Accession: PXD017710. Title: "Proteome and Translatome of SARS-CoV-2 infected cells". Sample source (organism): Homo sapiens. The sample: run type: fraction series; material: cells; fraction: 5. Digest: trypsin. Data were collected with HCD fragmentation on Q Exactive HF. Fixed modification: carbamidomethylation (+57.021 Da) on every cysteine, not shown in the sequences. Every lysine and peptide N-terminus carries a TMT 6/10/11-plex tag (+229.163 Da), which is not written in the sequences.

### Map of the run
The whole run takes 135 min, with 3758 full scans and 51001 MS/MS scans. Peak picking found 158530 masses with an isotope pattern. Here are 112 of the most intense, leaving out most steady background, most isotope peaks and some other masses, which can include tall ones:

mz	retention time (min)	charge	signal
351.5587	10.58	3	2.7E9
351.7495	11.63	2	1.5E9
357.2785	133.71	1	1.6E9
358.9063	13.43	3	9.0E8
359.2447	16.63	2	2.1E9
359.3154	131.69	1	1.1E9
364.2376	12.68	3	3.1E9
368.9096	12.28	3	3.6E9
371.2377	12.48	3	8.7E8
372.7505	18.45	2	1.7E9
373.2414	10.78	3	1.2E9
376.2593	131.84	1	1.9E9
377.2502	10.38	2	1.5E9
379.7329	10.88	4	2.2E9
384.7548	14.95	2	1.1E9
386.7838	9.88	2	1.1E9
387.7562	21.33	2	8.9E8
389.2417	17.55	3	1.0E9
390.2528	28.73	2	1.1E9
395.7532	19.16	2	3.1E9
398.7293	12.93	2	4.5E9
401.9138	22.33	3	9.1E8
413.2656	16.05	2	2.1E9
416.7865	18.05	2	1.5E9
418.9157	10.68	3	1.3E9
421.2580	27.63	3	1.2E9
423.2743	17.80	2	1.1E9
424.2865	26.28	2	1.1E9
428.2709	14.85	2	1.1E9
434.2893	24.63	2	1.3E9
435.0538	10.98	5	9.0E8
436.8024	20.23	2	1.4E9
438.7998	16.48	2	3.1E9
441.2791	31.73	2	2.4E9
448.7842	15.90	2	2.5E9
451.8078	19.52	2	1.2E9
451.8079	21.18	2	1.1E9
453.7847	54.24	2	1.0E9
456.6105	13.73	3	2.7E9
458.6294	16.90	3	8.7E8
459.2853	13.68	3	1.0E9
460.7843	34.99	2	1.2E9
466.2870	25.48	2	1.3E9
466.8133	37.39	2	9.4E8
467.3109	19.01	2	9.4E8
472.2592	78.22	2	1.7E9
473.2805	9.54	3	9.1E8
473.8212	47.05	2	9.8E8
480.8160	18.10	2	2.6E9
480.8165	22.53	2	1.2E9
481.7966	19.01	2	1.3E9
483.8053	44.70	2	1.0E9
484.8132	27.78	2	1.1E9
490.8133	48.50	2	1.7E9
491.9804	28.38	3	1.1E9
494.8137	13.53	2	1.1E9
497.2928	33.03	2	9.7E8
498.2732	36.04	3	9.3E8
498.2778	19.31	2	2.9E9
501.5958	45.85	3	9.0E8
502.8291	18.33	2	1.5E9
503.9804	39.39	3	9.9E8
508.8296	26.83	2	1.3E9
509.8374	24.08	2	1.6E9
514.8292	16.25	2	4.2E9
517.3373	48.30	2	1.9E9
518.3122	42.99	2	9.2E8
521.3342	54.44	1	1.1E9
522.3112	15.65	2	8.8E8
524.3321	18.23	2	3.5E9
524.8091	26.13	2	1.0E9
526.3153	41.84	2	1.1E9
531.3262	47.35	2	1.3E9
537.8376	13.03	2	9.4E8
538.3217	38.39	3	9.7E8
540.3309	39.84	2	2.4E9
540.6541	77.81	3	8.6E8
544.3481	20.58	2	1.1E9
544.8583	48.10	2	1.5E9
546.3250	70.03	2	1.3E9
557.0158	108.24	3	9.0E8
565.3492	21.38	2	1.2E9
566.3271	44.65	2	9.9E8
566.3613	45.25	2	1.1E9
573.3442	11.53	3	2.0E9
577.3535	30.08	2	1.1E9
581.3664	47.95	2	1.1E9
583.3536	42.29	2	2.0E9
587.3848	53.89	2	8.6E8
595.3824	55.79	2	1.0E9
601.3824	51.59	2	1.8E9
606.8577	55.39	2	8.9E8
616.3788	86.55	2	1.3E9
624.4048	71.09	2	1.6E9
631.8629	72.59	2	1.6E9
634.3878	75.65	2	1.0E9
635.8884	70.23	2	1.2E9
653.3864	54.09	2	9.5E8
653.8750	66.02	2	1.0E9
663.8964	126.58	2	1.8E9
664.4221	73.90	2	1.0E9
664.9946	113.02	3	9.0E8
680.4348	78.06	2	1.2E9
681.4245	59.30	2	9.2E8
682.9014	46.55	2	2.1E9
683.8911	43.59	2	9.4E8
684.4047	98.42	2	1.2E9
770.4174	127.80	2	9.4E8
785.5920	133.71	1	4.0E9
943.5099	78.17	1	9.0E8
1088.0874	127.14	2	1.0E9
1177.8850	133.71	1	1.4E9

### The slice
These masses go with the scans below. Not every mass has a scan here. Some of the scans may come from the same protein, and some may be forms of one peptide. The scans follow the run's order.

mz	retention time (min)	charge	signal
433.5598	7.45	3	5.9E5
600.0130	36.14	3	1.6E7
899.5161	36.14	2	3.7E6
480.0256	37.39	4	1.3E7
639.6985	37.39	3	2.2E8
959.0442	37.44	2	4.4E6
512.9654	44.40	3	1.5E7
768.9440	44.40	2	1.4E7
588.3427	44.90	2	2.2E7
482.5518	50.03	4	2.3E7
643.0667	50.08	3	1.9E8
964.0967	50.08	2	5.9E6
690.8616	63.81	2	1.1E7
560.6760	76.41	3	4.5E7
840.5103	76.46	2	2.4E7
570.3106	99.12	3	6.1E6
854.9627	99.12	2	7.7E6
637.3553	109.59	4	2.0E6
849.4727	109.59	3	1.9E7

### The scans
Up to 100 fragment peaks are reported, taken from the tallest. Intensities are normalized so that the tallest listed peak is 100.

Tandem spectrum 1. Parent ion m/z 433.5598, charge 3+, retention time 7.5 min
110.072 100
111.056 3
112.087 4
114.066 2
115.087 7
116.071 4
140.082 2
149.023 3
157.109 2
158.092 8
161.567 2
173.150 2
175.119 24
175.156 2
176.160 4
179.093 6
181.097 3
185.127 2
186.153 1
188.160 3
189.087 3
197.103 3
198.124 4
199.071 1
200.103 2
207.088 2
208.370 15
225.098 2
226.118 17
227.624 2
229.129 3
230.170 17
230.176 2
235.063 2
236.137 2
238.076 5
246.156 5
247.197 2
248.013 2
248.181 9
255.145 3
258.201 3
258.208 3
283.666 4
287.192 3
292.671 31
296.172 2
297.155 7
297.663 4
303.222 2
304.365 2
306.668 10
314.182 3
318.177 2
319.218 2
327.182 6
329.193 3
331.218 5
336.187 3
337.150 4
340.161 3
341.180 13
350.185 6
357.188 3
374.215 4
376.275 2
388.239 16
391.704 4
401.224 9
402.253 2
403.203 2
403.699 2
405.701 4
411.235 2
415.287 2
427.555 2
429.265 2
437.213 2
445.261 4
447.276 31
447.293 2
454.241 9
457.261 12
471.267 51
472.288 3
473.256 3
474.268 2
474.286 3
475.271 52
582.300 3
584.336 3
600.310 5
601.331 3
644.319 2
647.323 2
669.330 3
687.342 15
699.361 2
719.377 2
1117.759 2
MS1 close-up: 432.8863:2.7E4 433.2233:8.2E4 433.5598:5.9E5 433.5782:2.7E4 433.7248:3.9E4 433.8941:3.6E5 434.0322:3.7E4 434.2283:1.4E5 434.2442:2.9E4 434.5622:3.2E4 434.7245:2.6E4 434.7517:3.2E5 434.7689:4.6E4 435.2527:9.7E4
Marked peaks:
110.072: imm(H)
475.271: b3
471.267: y4
447.276: a3
175.119: y1
230.170: tag ion
226.118: internal-PQ
388.239: b2
687.342: y6
341.180: b5-H2O(2+)
457.261: b3-H2O
306.668: b4(2+)
454.241: y4-NH3
158.092: y1-NH3
297.155: internal-PQA
350.185: b5(2+)
246.156: y2
331.218: b1
600.310: y5
112.087: imm(R-NH3)
374.215: y3
297.663: b4-H2O(2+)
405.701: b6-H2O(2+)
198.124: internal-PQ-CO
582.300: y5-H2O
669.330: y6-H2O
229.129: y2-NH3
197.103: internal-SH-CO
357.188: y3-NH3
225.098: internal-SH
207.088: internal-SH-H2O
699.361: b5
303.222: a1
427.555: precursor-H2O(3+)
200.103: internal-QA
236.137: y4(2+)
227.624: y4-NH3(2+)
403.699: y7-H2O(2+)
157.109: y1-H2O
Best match: TGSHSEPQAR
Certainty: 0.99
From: Constitutive coactivator of PPAR-gamma-like protein 1 (FAM120A, Q9NZB2)

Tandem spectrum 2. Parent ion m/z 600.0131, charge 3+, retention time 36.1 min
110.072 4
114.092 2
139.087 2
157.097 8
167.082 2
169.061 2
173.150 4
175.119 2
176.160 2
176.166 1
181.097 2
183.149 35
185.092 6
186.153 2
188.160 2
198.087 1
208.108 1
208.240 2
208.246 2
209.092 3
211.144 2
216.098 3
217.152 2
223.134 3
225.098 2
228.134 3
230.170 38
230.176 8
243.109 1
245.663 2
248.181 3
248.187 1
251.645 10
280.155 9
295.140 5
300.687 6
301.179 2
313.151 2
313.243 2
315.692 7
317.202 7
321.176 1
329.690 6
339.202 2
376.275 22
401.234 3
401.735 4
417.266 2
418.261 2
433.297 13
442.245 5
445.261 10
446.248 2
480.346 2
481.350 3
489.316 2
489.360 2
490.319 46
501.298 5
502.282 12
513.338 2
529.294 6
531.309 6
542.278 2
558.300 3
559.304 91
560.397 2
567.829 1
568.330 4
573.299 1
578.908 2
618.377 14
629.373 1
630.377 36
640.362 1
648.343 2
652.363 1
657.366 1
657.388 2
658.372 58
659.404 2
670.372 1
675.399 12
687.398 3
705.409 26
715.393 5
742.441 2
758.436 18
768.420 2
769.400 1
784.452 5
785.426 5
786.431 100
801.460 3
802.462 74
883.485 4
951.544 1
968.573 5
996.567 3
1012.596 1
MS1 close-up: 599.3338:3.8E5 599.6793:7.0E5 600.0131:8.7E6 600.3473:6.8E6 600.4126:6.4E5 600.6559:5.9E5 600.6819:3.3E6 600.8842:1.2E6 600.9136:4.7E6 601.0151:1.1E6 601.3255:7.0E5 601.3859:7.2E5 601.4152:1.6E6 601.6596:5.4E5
Marked peaks:
786.431: b6
559.304: b4
802.462: y6
658.372: b5
490.319: y3
230.170: tag ion
630.377: a5
183.149: internal-PI-CO
705.409: y5
376.275: y1
758.436: a6
618.377: y4
433.297: y2
502.282: b3
445.261: b2
157.097: internal-GV
317.202: b1
185.092: internal-PS
531.309: a4
968.573: a8
784.452: y6-H2O
295.140: internal-PSQ-H2O
883.485: b7
401.735: y6(2+)
996.567: b8
687.398: y5-H2O
228.134: internal-VQ
216.098: internal-SQ
768.420: b6-H2O
542.278: b4-NH3
313.151: internal-PSQ
217.152: y2(2+)
417.266: a2
211.144: internal-PI
167.082: internal-PS-H2O
301.179: y4-NH3(2+)
245.663: y3(2+)
339.202: internal-QPI
640.362: b5-H2O
1012.596: y8
198.087: internal-SQ-H2O
769.400: b6-NH3
243.109: internal-QGG
Best match: SQGGVQPIPSQGGK
Certainty: 0.99
From: Constitutive coactivator of PPAR-gamma-like protein 1 (FAM120A, Q9NZB2)

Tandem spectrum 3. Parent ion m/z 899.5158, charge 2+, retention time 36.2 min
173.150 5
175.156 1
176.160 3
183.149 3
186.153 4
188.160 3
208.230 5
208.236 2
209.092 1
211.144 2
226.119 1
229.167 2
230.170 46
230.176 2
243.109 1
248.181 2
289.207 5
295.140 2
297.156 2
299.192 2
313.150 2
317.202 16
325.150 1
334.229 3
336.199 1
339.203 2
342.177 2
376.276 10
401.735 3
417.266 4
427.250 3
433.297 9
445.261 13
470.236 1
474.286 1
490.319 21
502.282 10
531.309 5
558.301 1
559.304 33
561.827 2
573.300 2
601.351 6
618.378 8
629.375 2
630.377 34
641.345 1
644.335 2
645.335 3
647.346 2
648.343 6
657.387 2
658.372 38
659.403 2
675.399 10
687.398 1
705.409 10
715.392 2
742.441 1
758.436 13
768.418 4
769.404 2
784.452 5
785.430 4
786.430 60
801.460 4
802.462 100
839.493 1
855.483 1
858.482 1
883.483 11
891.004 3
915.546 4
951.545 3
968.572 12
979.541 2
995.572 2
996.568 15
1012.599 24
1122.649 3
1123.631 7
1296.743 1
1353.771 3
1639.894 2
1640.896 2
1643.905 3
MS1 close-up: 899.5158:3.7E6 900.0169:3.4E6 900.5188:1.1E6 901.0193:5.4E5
Same neutral mass as scan 2, at another charge and at about the same time. Recurring here: that scan's b8, y1, y2, y3, y4, y5, y6 and y8.
Marked peaks:
802.462: y6
786.430: b6
230.170: tag ion
658.372: b5
630.377: a5
559.304: b4
1012.599: y8
490.319: y3
317.202: b1
996.568: b8
758.436: a6
445.261: b2
968.572: a8
883.483: b7
502.282: b3
376.276: y1
705.409: y5
433.297: y2
618.378: y4
1123.631: y9-NH3
601.351: y4-NH3
784.452: y6-H2O
289.207: a1
531.309: a4
417.266: a2
915.546: y7
785.430: y6-NH3
768.418: b6-H2O
183.149: internal-PI-CO
427.250: b2-H2O
1122.649: y9-H2O
891.004: precursor-NH3(2+)
1353.771: y12
342.177: internal-QGGV
979.541: b8-NH3
295.140: internal-PSQ-H2O
561.827: y9-H2O(2+)
313.150: internal-PSQ
995.572: y8-NH3
769.404: b6-NH3
339.203: internal-QPI
211.144: internal-PI
474.286: a3
687.398: y5-H2O
243.109: internal-QGG
226.119: internal-QP
641.345: b5-NH3
1296.743: y11
855.483: a7
Best match: SQGGVQPIPSQGGK
Certainty: 0.99
From: Constitutive coactivator of PPAR-gamma-like protein 1 (FAM120A, Q9NZB2)

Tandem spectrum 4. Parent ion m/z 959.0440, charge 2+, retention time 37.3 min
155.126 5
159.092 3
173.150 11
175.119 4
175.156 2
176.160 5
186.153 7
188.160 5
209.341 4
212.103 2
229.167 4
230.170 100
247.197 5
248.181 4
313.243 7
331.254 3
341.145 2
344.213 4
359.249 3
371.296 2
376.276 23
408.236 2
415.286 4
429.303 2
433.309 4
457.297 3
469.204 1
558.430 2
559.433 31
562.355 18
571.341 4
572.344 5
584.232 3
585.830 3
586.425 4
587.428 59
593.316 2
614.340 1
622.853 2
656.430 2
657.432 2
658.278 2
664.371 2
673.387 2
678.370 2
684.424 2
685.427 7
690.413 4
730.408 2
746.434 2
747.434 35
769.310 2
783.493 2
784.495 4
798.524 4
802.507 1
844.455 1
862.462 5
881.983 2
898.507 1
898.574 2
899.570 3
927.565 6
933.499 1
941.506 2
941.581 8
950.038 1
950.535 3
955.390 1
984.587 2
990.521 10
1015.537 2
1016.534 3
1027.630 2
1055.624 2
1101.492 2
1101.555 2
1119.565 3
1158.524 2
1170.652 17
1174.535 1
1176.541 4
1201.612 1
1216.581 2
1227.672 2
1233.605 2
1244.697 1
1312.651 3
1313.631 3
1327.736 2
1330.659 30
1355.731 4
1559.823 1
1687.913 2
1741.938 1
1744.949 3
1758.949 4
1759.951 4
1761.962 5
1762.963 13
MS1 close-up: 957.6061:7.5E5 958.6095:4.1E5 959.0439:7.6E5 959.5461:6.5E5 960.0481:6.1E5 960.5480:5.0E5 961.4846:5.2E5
Marked peaks:
230.170: tag ion
587.428: b1
747.434: y4
559.433: a1
1330.659: y10
376.276: y1
562.355: y2
1170.652: b7
990.521: y7
927.565: b4
862.462: y5
798.524: b3
1355.731: b9
690.413: y3
1313.631: y10-NH3
585.830: b7(2+)
950.535: precursor-NH3(2+)
899.570: a4
359.249: y1-NH3
1312.651: y10-H2O
1119.565: y8
159.092: imm(W)
584.232: internal-PNEGAD
1227.672: b8
1055.624: b6
984.587: b5
1233.605: y9
212.103: internal-PN
1216.581: y9-NH3
678.370: b9(2+)
673.387: y3-NH3
1027.630: a6
1101.555: y8-H2O
341.145: internal-PNE
730.408: y4-NH3
1327.736: a9
933.499: y6
469.204: internal-PNEGA
950.038: precursor-H2O(2+)
614.340: b8(2+)
844.455: y5-H2O
Best match: KPNEGADGQWK
Certainty: 0.99
From: SERPINE1 mRNA-binding protein 1 (SERBP1, Q8NC51)

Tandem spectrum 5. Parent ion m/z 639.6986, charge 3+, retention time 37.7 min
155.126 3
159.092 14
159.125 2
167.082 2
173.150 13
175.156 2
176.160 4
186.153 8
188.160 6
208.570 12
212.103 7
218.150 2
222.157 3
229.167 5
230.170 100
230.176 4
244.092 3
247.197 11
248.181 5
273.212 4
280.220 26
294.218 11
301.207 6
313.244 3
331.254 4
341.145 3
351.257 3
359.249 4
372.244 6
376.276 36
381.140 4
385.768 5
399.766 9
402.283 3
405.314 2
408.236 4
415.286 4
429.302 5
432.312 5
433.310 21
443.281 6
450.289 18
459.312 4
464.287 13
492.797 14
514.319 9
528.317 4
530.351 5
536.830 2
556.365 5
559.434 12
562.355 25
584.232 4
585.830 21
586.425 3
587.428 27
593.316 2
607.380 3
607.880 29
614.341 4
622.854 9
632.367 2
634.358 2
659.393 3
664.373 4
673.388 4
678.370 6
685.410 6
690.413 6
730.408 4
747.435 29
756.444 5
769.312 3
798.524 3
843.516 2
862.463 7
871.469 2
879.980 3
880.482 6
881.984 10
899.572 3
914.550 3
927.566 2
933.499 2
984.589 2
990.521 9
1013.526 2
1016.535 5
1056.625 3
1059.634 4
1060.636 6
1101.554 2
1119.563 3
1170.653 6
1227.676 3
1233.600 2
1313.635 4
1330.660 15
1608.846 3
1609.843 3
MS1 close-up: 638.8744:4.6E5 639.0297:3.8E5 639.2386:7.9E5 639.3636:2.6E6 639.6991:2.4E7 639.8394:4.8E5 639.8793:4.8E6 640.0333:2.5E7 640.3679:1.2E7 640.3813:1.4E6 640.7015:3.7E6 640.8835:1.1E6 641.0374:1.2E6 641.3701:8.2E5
Same neutral mass as scan 4, at another charge and at about the same time. The peaks in common include scan 4's y3, y4, y5, y6, y7, y8, y9 and y10.
Marked peaks:
230.170: tag ion
376.276: y1
747.435: y4
587.428: b1
562.355: y2
585.830: b7(2+)
1330.660: y10
159.092: imm(W)
492.797: b5(2+)
464.287: b4(2+)
559.434: a1
294.218: b1(2+)
990.521: y7
399.766: b3(2+)
862.463: y5
690.413: y3
1170.653: b7
678.370: b9(2+)
673.388: y3-NH3
584.232: internal-PNEGAD
614.341: b8(2+)
730.408: y4-NH3
528.317: b6(2+)
359.249: y1-NH3
1313.635: y10-NH3
341.145: internal-PNE
899.572: a4
1227.676: b8
798.524: b3
1119.563: y8
244.092: internal-GAD
927.566: b4
984.589: b5
1101.554: y8-H2O
933.499: y6
1233.600: y9
Best match: KPNEGADGQWK
Certainty: 0.99
From: SERPINE1 mRNA-binding protein 1 (SERBP1, Q8NC51)

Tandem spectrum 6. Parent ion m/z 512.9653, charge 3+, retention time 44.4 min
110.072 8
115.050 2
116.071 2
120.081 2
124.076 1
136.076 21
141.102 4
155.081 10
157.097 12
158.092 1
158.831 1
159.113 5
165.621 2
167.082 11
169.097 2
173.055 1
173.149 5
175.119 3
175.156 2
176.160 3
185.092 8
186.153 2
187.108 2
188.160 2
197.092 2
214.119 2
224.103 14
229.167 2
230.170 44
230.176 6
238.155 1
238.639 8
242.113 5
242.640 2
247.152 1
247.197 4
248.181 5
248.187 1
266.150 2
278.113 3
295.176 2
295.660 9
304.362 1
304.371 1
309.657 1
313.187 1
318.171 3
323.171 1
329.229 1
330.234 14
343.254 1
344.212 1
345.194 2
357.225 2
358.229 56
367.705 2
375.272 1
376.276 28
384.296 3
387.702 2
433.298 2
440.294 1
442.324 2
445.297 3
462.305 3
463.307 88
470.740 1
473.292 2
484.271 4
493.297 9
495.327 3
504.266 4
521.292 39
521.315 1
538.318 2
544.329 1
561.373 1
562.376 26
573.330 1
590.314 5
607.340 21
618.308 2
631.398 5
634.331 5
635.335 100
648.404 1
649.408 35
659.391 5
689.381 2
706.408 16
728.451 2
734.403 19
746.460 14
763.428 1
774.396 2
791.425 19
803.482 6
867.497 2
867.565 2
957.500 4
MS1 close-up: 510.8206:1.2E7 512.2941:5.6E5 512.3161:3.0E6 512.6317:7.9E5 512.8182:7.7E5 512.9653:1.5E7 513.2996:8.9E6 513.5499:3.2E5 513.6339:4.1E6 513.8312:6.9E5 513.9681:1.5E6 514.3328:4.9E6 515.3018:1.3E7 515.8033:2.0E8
Marked peaks:
635.335: b3
463.307: y2
358.229: b1
230.170: tag ion
521.292: b2
649.408: y4
376.276: y1
562.376: y3
136.076: imm(Y)
607.340: a3
791.425: b5
734.403: b4
706.408: a4
746.460: y5
330.234: a1
224.103: internal-GPS-H2O
157.097: internal-VG
167.082: internal-PS-H2O
155.081: internal-GP
493.297: a2
185.092: internal-PS
803.482: y6
242.113: internal-GPS
159.113: internal-SV-CO
631.398: y4-H2O
957.500: b7-H2O
504.266: b2-NH3
278.113: internal-YN
445.297: y2-H2O
169.097: internal-SV-H2O
618.308: b3-NH3
728.451: y5-H2O
774.396: b5-NH3
214.119: internal-NV
187.108: internal-SV
763.428: a5
Best match: QYNVGPSVSK
Certainty: 0.99
From: Fibronectin (FN1, P02751)

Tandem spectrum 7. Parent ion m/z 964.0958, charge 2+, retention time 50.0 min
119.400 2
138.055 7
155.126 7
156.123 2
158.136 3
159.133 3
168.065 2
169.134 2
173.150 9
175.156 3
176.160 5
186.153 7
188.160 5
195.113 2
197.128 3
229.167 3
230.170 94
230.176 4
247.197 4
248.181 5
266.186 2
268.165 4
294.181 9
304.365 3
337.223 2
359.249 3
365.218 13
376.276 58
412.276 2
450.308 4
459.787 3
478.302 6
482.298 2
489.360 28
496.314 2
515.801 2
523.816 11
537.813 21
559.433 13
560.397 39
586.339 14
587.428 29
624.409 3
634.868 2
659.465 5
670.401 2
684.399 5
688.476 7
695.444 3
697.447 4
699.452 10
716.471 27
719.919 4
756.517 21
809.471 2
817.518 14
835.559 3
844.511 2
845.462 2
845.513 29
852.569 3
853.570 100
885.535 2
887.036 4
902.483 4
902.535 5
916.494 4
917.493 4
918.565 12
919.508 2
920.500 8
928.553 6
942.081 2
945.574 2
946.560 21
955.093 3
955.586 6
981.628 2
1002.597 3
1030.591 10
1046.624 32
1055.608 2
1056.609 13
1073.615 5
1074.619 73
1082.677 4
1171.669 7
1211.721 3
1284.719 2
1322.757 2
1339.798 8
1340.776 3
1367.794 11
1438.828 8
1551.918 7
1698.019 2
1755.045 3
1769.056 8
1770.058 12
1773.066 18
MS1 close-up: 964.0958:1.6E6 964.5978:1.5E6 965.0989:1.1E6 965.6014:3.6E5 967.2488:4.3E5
Marked peaks:
853.570: y6
230.170: tag ion
1074.619: b5
376.276: y1
560.397: y3
1046.624: a5
845.513: b3
587.428: b1
489.360: y2
716.471: b2
537.813: b5(2+)
946.560: b4
756.517: y5
817.518: a3
586.339: b6(2+)
1056.609: b5-H2O
365.218: internal-PPVA
559.433: a1
918.565: a4
1367.794: b8
294.181: internal-PPV
1339.798: a8
1438.828: b9
1551.918: b10
1171.669: b6
688.476: a2
478.302: internal-PPVAL
928.553: b4-H2O
955.586: precursor-NH3(2+)
684.399: b8(2+)
659.465: y4
1082.677: y8
719.919: b9(2+)
268.165: internal-PVA
197.128: internal-PV
955.093: precursor-H2O(2+)
1211.721: y9
359.249: y1-NH3
981.628: y7
195.113: internal-PP
634.868: b7(2+)
169.134: internal-PV-CO
1322.757: y10-H2O
Best match: KEETQPPVALK
Certainty: 0.99
From: SERPINE1 mRNA-binding protein 1 (SERBP1, Q8NC51)

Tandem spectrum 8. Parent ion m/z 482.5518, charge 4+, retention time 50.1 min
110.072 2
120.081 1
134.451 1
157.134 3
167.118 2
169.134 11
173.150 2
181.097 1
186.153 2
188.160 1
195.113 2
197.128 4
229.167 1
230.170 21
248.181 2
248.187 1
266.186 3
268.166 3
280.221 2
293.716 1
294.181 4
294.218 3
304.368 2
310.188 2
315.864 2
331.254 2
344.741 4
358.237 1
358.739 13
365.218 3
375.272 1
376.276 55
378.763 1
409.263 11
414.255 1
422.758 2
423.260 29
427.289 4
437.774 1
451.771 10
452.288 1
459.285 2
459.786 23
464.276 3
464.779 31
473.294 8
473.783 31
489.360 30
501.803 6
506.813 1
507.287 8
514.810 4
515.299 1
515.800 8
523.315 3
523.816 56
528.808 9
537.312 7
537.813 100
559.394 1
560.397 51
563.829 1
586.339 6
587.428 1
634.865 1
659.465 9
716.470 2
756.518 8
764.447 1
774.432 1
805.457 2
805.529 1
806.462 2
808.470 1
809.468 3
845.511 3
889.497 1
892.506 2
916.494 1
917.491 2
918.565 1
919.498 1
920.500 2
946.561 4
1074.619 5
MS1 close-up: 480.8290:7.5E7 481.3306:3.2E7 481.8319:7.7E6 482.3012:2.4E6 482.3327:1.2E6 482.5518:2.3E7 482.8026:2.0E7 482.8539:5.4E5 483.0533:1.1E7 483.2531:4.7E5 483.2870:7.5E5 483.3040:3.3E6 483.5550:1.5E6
The same neutral mass as scan 7, at another charge and at about the same time. Recurring here: that scan's b5(2+), b6(2+), b7(2+), y1, y2, y3, y4 and y5.
Marked peaks:
537.813: b5(2+)
376.276: y1
560.397: y3
473.783: b4(2+)
464.779: b4-H2O(2+)
489.360: y2
423.260: b3(2+)
230.170: tag ion
358.739: b2(2+)
169.134: internal-PV-CO
528.808: b5-H2O(2+)
659.465: y4
756.518: y5
586.339: b6(2+)
1074.619: b5
946.561: b4
427.289: y6(2+)
294.181: internal-PPV
197.128: internal-PV
294.218: b1(2+)
845.511: b3
268.166: internal-PVA
365.218: internal-PPVA
195.113: internal-PP
167.118: internal-PP-CO
716.470: b2
587.428: b1
414.255: b3-H2O(2+)
918.565: a4
634.865: b7(2+)
378.763: y5(2+)
Best match: KEETQPPVALK
Certainty: 0.99
From: SERPINE1 mRNA-binding protein 1 (SERBP1, Q8NC51)

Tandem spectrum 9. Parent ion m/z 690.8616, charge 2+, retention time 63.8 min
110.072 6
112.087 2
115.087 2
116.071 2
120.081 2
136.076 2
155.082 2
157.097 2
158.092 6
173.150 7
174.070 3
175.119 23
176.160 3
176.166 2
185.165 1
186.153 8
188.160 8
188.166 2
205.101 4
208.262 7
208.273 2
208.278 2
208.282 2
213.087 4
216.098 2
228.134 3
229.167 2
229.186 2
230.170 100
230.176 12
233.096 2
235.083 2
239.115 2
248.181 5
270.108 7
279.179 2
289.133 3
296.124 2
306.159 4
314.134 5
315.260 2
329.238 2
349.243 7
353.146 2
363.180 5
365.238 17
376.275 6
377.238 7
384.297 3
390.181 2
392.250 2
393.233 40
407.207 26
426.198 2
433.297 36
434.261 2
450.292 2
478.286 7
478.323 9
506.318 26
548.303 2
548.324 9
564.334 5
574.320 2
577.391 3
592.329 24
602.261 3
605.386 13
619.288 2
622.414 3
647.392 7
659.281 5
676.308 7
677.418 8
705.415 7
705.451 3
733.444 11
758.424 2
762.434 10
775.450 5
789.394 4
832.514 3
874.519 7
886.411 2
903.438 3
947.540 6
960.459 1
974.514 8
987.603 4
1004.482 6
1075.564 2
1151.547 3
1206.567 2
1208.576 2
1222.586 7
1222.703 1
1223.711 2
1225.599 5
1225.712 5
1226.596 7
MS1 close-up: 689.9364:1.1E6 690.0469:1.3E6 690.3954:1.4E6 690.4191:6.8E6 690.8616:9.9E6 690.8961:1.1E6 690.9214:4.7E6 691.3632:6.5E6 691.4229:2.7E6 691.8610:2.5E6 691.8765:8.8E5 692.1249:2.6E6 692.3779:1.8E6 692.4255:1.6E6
Marked peaks:
230.170: tag ion
407.207: y3
592.329: b3
175.119: y1
762.434: b5
677.418: a4
974.514: b7
377.238: b1
349.243: a1
478.286: b2
705.415: b4
676.308: y6
270.108: internal-GPD
158.092: y1-NH3
1004.482: y9
314.134: internal-PDT
659.281: y6-NH3
564.334: a3
306.159: y2
789.394: y7
289.133: y2-NH3
903.438: y8
602.261: y5-NH3
112.087: imm(R-NH3)
619.288: y5
450.292: a2
120.081: imm(F)
390.181: y3-NH3
574.320: b3-H2O
886.411: y8-NH3
296.124: internal-PDT-H2O
1075.564: b8
Best match: FTNIGPDTMR
Certainty: 0.99
From: Fibronectin (FN1, P02751)

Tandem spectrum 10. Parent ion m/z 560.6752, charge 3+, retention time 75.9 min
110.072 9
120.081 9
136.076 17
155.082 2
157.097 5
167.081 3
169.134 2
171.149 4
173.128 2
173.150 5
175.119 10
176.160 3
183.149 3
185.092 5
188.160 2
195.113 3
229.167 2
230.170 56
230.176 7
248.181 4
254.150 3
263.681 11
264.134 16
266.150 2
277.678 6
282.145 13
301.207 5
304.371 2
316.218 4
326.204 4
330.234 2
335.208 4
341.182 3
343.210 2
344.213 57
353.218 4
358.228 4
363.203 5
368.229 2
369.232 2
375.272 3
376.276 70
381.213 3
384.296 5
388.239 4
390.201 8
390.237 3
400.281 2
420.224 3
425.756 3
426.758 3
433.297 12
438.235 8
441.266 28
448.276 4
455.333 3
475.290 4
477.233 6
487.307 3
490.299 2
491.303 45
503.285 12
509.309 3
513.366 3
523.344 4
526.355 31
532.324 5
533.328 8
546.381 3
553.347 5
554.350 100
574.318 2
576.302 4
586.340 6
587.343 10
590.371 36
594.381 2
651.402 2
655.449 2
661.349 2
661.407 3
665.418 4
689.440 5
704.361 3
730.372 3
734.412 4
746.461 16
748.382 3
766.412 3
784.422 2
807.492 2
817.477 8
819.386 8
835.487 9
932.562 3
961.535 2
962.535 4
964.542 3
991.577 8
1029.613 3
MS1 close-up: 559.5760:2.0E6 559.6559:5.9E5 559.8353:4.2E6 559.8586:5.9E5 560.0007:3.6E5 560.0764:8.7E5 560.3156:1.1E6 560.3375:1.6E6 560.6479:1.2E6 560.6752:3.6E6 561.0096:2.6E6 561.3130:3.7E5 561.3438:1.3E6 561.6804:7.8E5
Marked peaks:
554.350: b3
376.276: y1
344.213: b1
230.170: tag ion
491.303: y2
590.371: y3
526.355: a3
441.266: b2
746.461: y5
264.134: internal-PPS-H2O
282.145: internal-PPS
835.487: b6
817.477: b6-H2O
991.577: b8
438.235: internal-PPSVG
185.092: internal-PS
689.440: y4
157.097: internal-VG
316.218: a1
381.213: internal-PPSV
195.113: internal-PP
167.081: internal-PS-H2O
1029.613: y8
341.182: internal-PSVG
932.562: y7
651.402: b4
807.492: a6
Best match: NPLPPSVGVVDK
Certainty: 0.99
From: SERPINE1 mRNA-binding protein 1 (SERBP1, Q8NC51)

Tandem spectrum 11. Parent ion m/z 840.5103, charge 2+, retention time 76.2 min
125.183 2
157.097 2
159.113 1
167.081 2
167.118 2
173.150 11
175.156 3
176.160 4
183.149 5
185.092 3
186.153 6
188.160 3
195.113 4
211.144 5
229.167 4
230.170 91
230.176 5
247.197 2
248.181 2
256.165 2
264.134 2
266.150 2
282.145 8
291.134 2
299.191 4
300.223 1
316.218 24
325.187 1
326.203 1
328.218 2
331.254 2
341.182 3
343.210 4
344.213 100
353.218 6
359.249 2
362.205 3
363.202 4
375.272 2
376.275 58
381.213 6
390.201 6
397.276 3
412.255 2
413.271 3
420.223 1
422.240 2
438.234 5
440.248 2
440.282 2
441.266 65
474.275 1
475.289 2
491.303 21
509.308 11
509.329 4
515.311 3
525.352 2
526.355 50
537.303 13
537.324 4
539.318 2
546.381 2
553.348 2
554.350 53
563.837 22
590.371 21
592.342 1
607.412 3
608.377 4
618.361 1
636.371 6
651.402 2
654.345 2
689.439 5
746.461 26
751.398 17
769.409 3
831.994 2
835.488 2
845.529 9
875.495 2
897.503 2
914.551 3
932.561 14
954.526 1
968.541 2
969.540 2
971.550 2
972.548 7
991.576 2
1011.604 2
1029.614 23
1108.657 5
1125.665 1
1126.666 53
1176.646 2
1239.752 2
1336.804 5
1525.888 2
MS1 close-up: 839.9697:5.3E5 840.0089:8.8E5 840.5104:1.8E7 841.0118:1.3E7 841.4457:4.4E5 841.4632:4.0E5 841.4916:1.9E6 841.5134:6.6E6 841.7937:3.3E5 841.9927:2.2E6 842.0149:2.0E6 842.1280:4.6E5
Same neutral mass as scan 10, at another charge and at about the same time. Recurring here: that scan's b8, y1, y2, y3, y4, y5, y7 and y8.
Marked peaks:
344.213: b1
230.170: tag ion
441.266: b2
376.275: y1
1126.666: y9
554.350: b3
526.355: a3
746.461: y5
316.218: a1
1029.614: y8
563.837: y9(2+)
590.371: y3
491.303: y2
932.561: y7
537.303: internal-PPSVGV
845.529: y6
282.145: internal-PPS
381.213: internal-PPSV
1108.657: y9-H2O
689.439: y4
1336.804: y11
211.144: internal-PL
183.149: internal-PL-CO
438.234: internal-PPSVG
537.324: b3-NH3
195.113: internal-PP
185.092: internal-PS
341.182: internal-PSVG
413.271: a2
914.551: y7-H2O
515.311: y8(2+)
440.248: internal-PSVGV
157.097: internal-VG
264.134: internal-PPS-H2O
831.994: precursor-NH3(2+)
167.118: internal-PP-CO
539.318: internal-PSVGVV
651.402: b4
835.488: b6
256.165: internal-VGV
167.081: internal-PS-H2O
1011.604: y8-H2O
359.249: y1-NH3
1239.752: y10
991.576: b8
474.275: y2-NH3
Best match: NPLPPSVGVVDK
Certainty: 0.99
From: SERPINE1 mRNA-binding protein 1 (SERBP1, Q8NC51)

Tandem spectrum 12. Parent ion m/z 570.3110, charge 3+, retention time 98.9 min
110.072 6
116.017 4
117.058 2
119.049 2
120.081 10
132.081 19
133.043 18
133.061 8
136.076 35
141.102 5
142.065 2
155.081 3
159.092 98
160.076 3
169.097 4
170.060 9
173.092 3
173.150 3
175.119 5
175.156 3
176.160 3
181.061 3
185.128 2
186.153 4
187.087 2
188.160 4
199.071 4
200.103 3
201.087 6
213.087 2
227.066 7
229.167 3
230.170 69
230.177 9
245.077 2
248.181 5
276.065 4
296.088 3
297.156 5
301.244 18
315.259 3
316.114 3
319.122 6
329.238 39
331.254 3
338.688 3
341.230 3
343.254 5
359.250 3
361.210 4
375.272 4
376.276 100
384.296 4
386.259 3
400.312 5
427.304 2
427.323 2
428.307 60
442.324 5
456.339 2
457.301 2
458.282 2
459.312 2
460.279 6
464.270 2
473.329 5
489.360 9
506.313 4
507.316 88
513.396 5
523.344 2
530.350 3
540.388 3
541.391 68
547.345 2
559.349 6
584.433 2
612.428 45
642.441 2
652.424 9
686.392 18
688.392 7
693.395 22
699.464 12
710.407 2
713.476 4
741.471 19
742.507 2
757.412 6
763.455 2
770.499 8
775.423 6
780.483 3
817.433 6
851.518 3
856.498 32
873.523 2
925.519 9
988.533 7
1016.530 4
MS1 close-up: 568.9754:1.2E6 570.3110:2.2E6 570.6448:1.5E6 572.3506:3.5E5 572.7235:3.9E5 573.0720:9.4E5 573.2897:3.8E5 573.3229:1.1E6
Marked peaks:
376.276: y1
159.092: imm(W)
507.316: y2
230.170: tag ion
541.391: b3
428.307: b2
612.428: b4
329.238: b1
856.498: b6
693.395: y3
741.471: b5
133.043: imm(C(cam))
301.244: a1
227.066: internal-ED-H2O
988.533: a7
201.087: internal-AE
400.312: a2
513.396: a3
1016.530: b7
713.476: a5
276.065: internal-DC
173.092: internal-AE-CO
316.114: internal-AED
359.250: y1-NH3
338.688: y3-NH3(2+)
245.077: internal-ED
584.433: a4
185.128: internal-LA
Best match: VVLAEDCWMK
Certainty: 0.99
From: Guanidino acid hydrolase, mitochondrial (AGMAT, Q9BSE5)

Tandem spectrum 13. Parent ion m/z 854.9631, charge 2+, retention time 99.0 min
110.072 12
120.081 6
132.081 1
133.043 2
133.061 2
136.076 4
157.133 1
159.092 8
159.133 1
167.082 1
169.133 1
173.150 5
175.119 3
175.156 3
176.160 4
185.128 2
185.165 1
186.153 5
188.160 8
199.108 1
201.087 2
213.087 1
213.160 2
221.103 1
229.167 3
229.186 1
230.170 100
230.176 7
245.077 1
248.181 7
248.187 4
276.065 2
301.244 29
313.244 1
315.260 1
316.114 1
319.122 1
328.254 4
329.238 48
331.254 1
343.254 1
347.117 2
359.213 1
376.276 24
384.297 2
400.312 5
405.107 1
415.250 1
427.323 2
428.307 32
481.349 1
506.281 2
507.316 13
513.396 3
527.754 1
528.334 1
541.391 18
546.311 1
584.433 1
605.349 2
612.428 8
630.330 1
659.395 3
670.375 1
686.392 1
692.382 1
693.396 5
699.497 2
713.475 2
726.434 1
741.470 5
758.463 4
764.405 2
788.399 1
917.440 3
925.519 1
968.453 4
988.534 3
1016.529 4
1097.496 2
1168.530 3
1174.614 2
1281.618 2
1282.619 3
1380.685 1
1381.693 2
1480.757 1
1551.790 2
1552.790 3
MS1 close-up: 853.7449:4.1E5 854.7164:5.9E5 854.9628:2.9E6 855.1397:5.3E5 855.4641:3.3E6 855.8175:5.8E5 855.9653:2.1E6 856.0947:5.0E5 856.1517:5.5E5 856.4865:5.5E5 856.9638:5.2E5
Same neutral mass as scan 12, at another charge and at about the same time. The peaks in common include scan 12's b2, b3, b4, b5, b7, y1, y2 and y3.
Marked peaks:
230.170: tag ion
329.238: b1
428.307: b2
301.244: a1
376.276: y1
541.391: b3
507.316: y2
612.428: b4
159.092: imm(W)
400.312: a2
741.470: b5
693.396: y3
1016.529: b7
968.453: y5
1282.619: y8+i
1168.530: y7
513.396: a3
988.534: a7
1097.496: y6
1281.618: y8
185.128: internal-LA
1381.693: y9+i
133.043: imm(C(cam))
201.087: internal-AE
276.065: internal-DC
213.160: internal-VL
713.475: a5
347.117: internal-CW
319.122: internal-CW-CO
1380.685: y9
185.165: internal-VL-CO
316.114: internal-AED
157.133: internal-LA-CO
405.107: internal-EDC
245.077: internal-ED
584.433: a4
Best match: VVLAEDCWMK
Certainty: 0.99
From: Guanidino acid hydrolase, mitochondrial (AGMAT, Q9BSE5)

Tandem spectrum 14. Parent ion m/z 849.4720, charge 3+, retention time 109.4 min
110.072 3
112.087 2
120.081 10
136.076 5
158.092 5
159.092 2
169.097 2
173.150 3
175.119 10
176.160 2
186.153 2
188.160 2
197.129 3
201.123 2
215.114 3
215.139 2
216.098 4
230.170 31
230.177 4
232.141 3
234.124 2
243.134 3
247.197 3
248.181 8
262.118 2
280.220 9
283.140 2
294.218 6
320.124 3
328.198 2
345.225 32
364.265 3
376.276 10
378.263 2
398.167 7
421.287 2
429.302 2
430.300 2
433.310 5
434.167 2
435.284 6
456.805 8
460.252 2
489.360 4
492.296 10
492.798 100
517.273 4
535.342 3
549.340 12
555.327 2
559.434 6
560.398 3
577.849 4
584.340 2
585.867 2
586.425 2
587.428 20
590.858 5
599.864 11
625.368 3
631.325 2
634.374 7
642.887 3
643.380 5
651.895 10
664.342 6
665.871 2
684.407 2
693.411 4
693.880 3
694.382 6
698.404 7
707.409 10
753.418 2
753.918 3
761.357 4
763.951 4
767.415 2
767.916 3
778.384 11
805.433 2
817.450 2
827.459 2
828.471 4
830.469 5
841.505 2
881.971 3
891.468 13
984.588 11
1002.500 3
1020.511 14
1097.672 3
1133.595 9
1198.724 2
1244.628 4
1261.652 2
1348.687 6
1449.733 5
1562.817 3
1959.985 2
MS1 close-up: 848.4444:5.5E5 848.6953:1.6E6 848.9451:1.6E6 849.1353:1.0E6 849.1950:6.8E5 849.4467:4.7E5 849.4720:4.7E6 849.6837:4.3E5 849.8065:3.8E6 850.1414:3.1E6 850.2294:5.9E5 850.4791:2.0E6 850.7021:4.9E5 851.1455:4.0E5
Marked peaks:
492.798: b5(2+)
345.225: y3
230.170: tag ion
587.428: b1
1020.511: y9
891.468: y8
549.340: b6(2+)
984.588: b5
599.864: b7(2+)
778.384: y7
175.119: y1
707.409: b9(2+)
120.081: imm(F)
1133.595: y10
634.374: b8-H2O(2+)
698.404: b9-H2O(2+)
398.167: internal-PAND
1348.687: y12
664.342: y6
435.284: b4(2+)
294.218: b1(2+)
559.434: a1
643.380: b8(2+)
590.858: b7-H2O(2+)
1449.733: y13
158.092: y1-NH3
216.098: internal-SQ
828.471: b11(2+)
517.273: y5
1244.628: y11-NH3
761.357: y7-NH3
763.951: b10(2+)
232.141: y2
215.114: y2-NH3
243.134: internal-LE
197.129: internal-IT-H2O
1097.672: b6
320.124: internal-FGD
1562.817: y14
1002.500: y9-H2O
434.167: internal-NFGD
328.198: y3-NH3
378.263: b3(2+)
234.124: internal-NF-CO
631.325: y11(2+)
169.097: internal-PA
283.140: internal-PAN
215.139: internal-IT
1261.652: y11
460.252: y4
112.087: imm(R-NH3)
262.118: internal-NF
1959.985: y18
1198.724: b7
Best match: KPANDITSQLEINFGDLGR
Certainty: 0.99
From: SERPINE1 mRNA-binding protein 1 (SERBP1, Q8NC51)

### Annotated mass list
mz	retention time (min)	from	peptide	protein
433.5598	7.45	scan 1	TGSHSEPQAR	FAM120A
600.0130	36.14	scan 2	SQGGVQPIPSQGGK	FAM120A
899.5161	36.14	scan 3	SQGGVQPIPSQGGK	FAM120A
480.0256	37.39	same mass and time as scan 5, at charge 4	KPNEGADGQWK	SERBP1
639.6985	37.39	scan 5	KPNEGADGQWK	SERBP1
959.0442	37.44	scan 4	KPNEGADGQWK	SERBP1
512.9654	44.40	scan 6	QYNVGPSVSK	FN1
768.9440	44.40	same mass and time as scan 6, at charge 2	QYNVGPSVSK	FN1
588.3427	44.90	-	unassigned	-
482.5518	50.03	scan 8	KEETQPPVALK	SERBP1
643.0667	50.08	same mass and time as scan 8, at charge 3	KEETQPPVALK	SERBP1
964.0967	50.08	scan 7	KEETQPPVALK	SERBP1
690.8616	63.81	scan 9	FTNIGPDTMR	FN1
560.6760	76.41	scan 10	NPLPPSVGVVDK	SERBP1
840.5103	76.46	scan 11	NPLPPSVGVVDK	SERBP1
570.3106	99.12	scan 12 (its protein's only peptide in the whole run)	VVLAEDCWMK	AGMAT (rests on one peptide)
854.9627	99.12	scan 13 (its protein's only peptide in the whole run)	VVLAEDCWMK	AGMAT (rests on one peptide)
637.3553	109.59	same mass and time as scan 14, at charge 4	KPANDITSQLEINFGDLGR	SERBP1
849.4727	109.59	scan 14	KPANDITSQLEINFGDLGR	SERBP1

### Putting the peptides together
- Scans 1, 2 and 3: 2 peptides of Constitutive coactivator of PPAR-gamma-like protein 1 (FAM120A, Q9NZB2). These scans cover residues 485-494 and 933-946 of its 1118 residues.
- Scans 4, 5, 7, 8, 10, 11 and 14: 4 peptides of SERPINE1 mRNA-binding protein 1 (SERBP1, Q8NC51). These scans cover residues 80-102, 310-320 and 346-364 of its 408 residues.
- Scans 6 and 9: 2 peptides of Fibronectin (FN1, P02751). These scans cover residues 1041-1050 and 1366-1375 of its 2477 residues.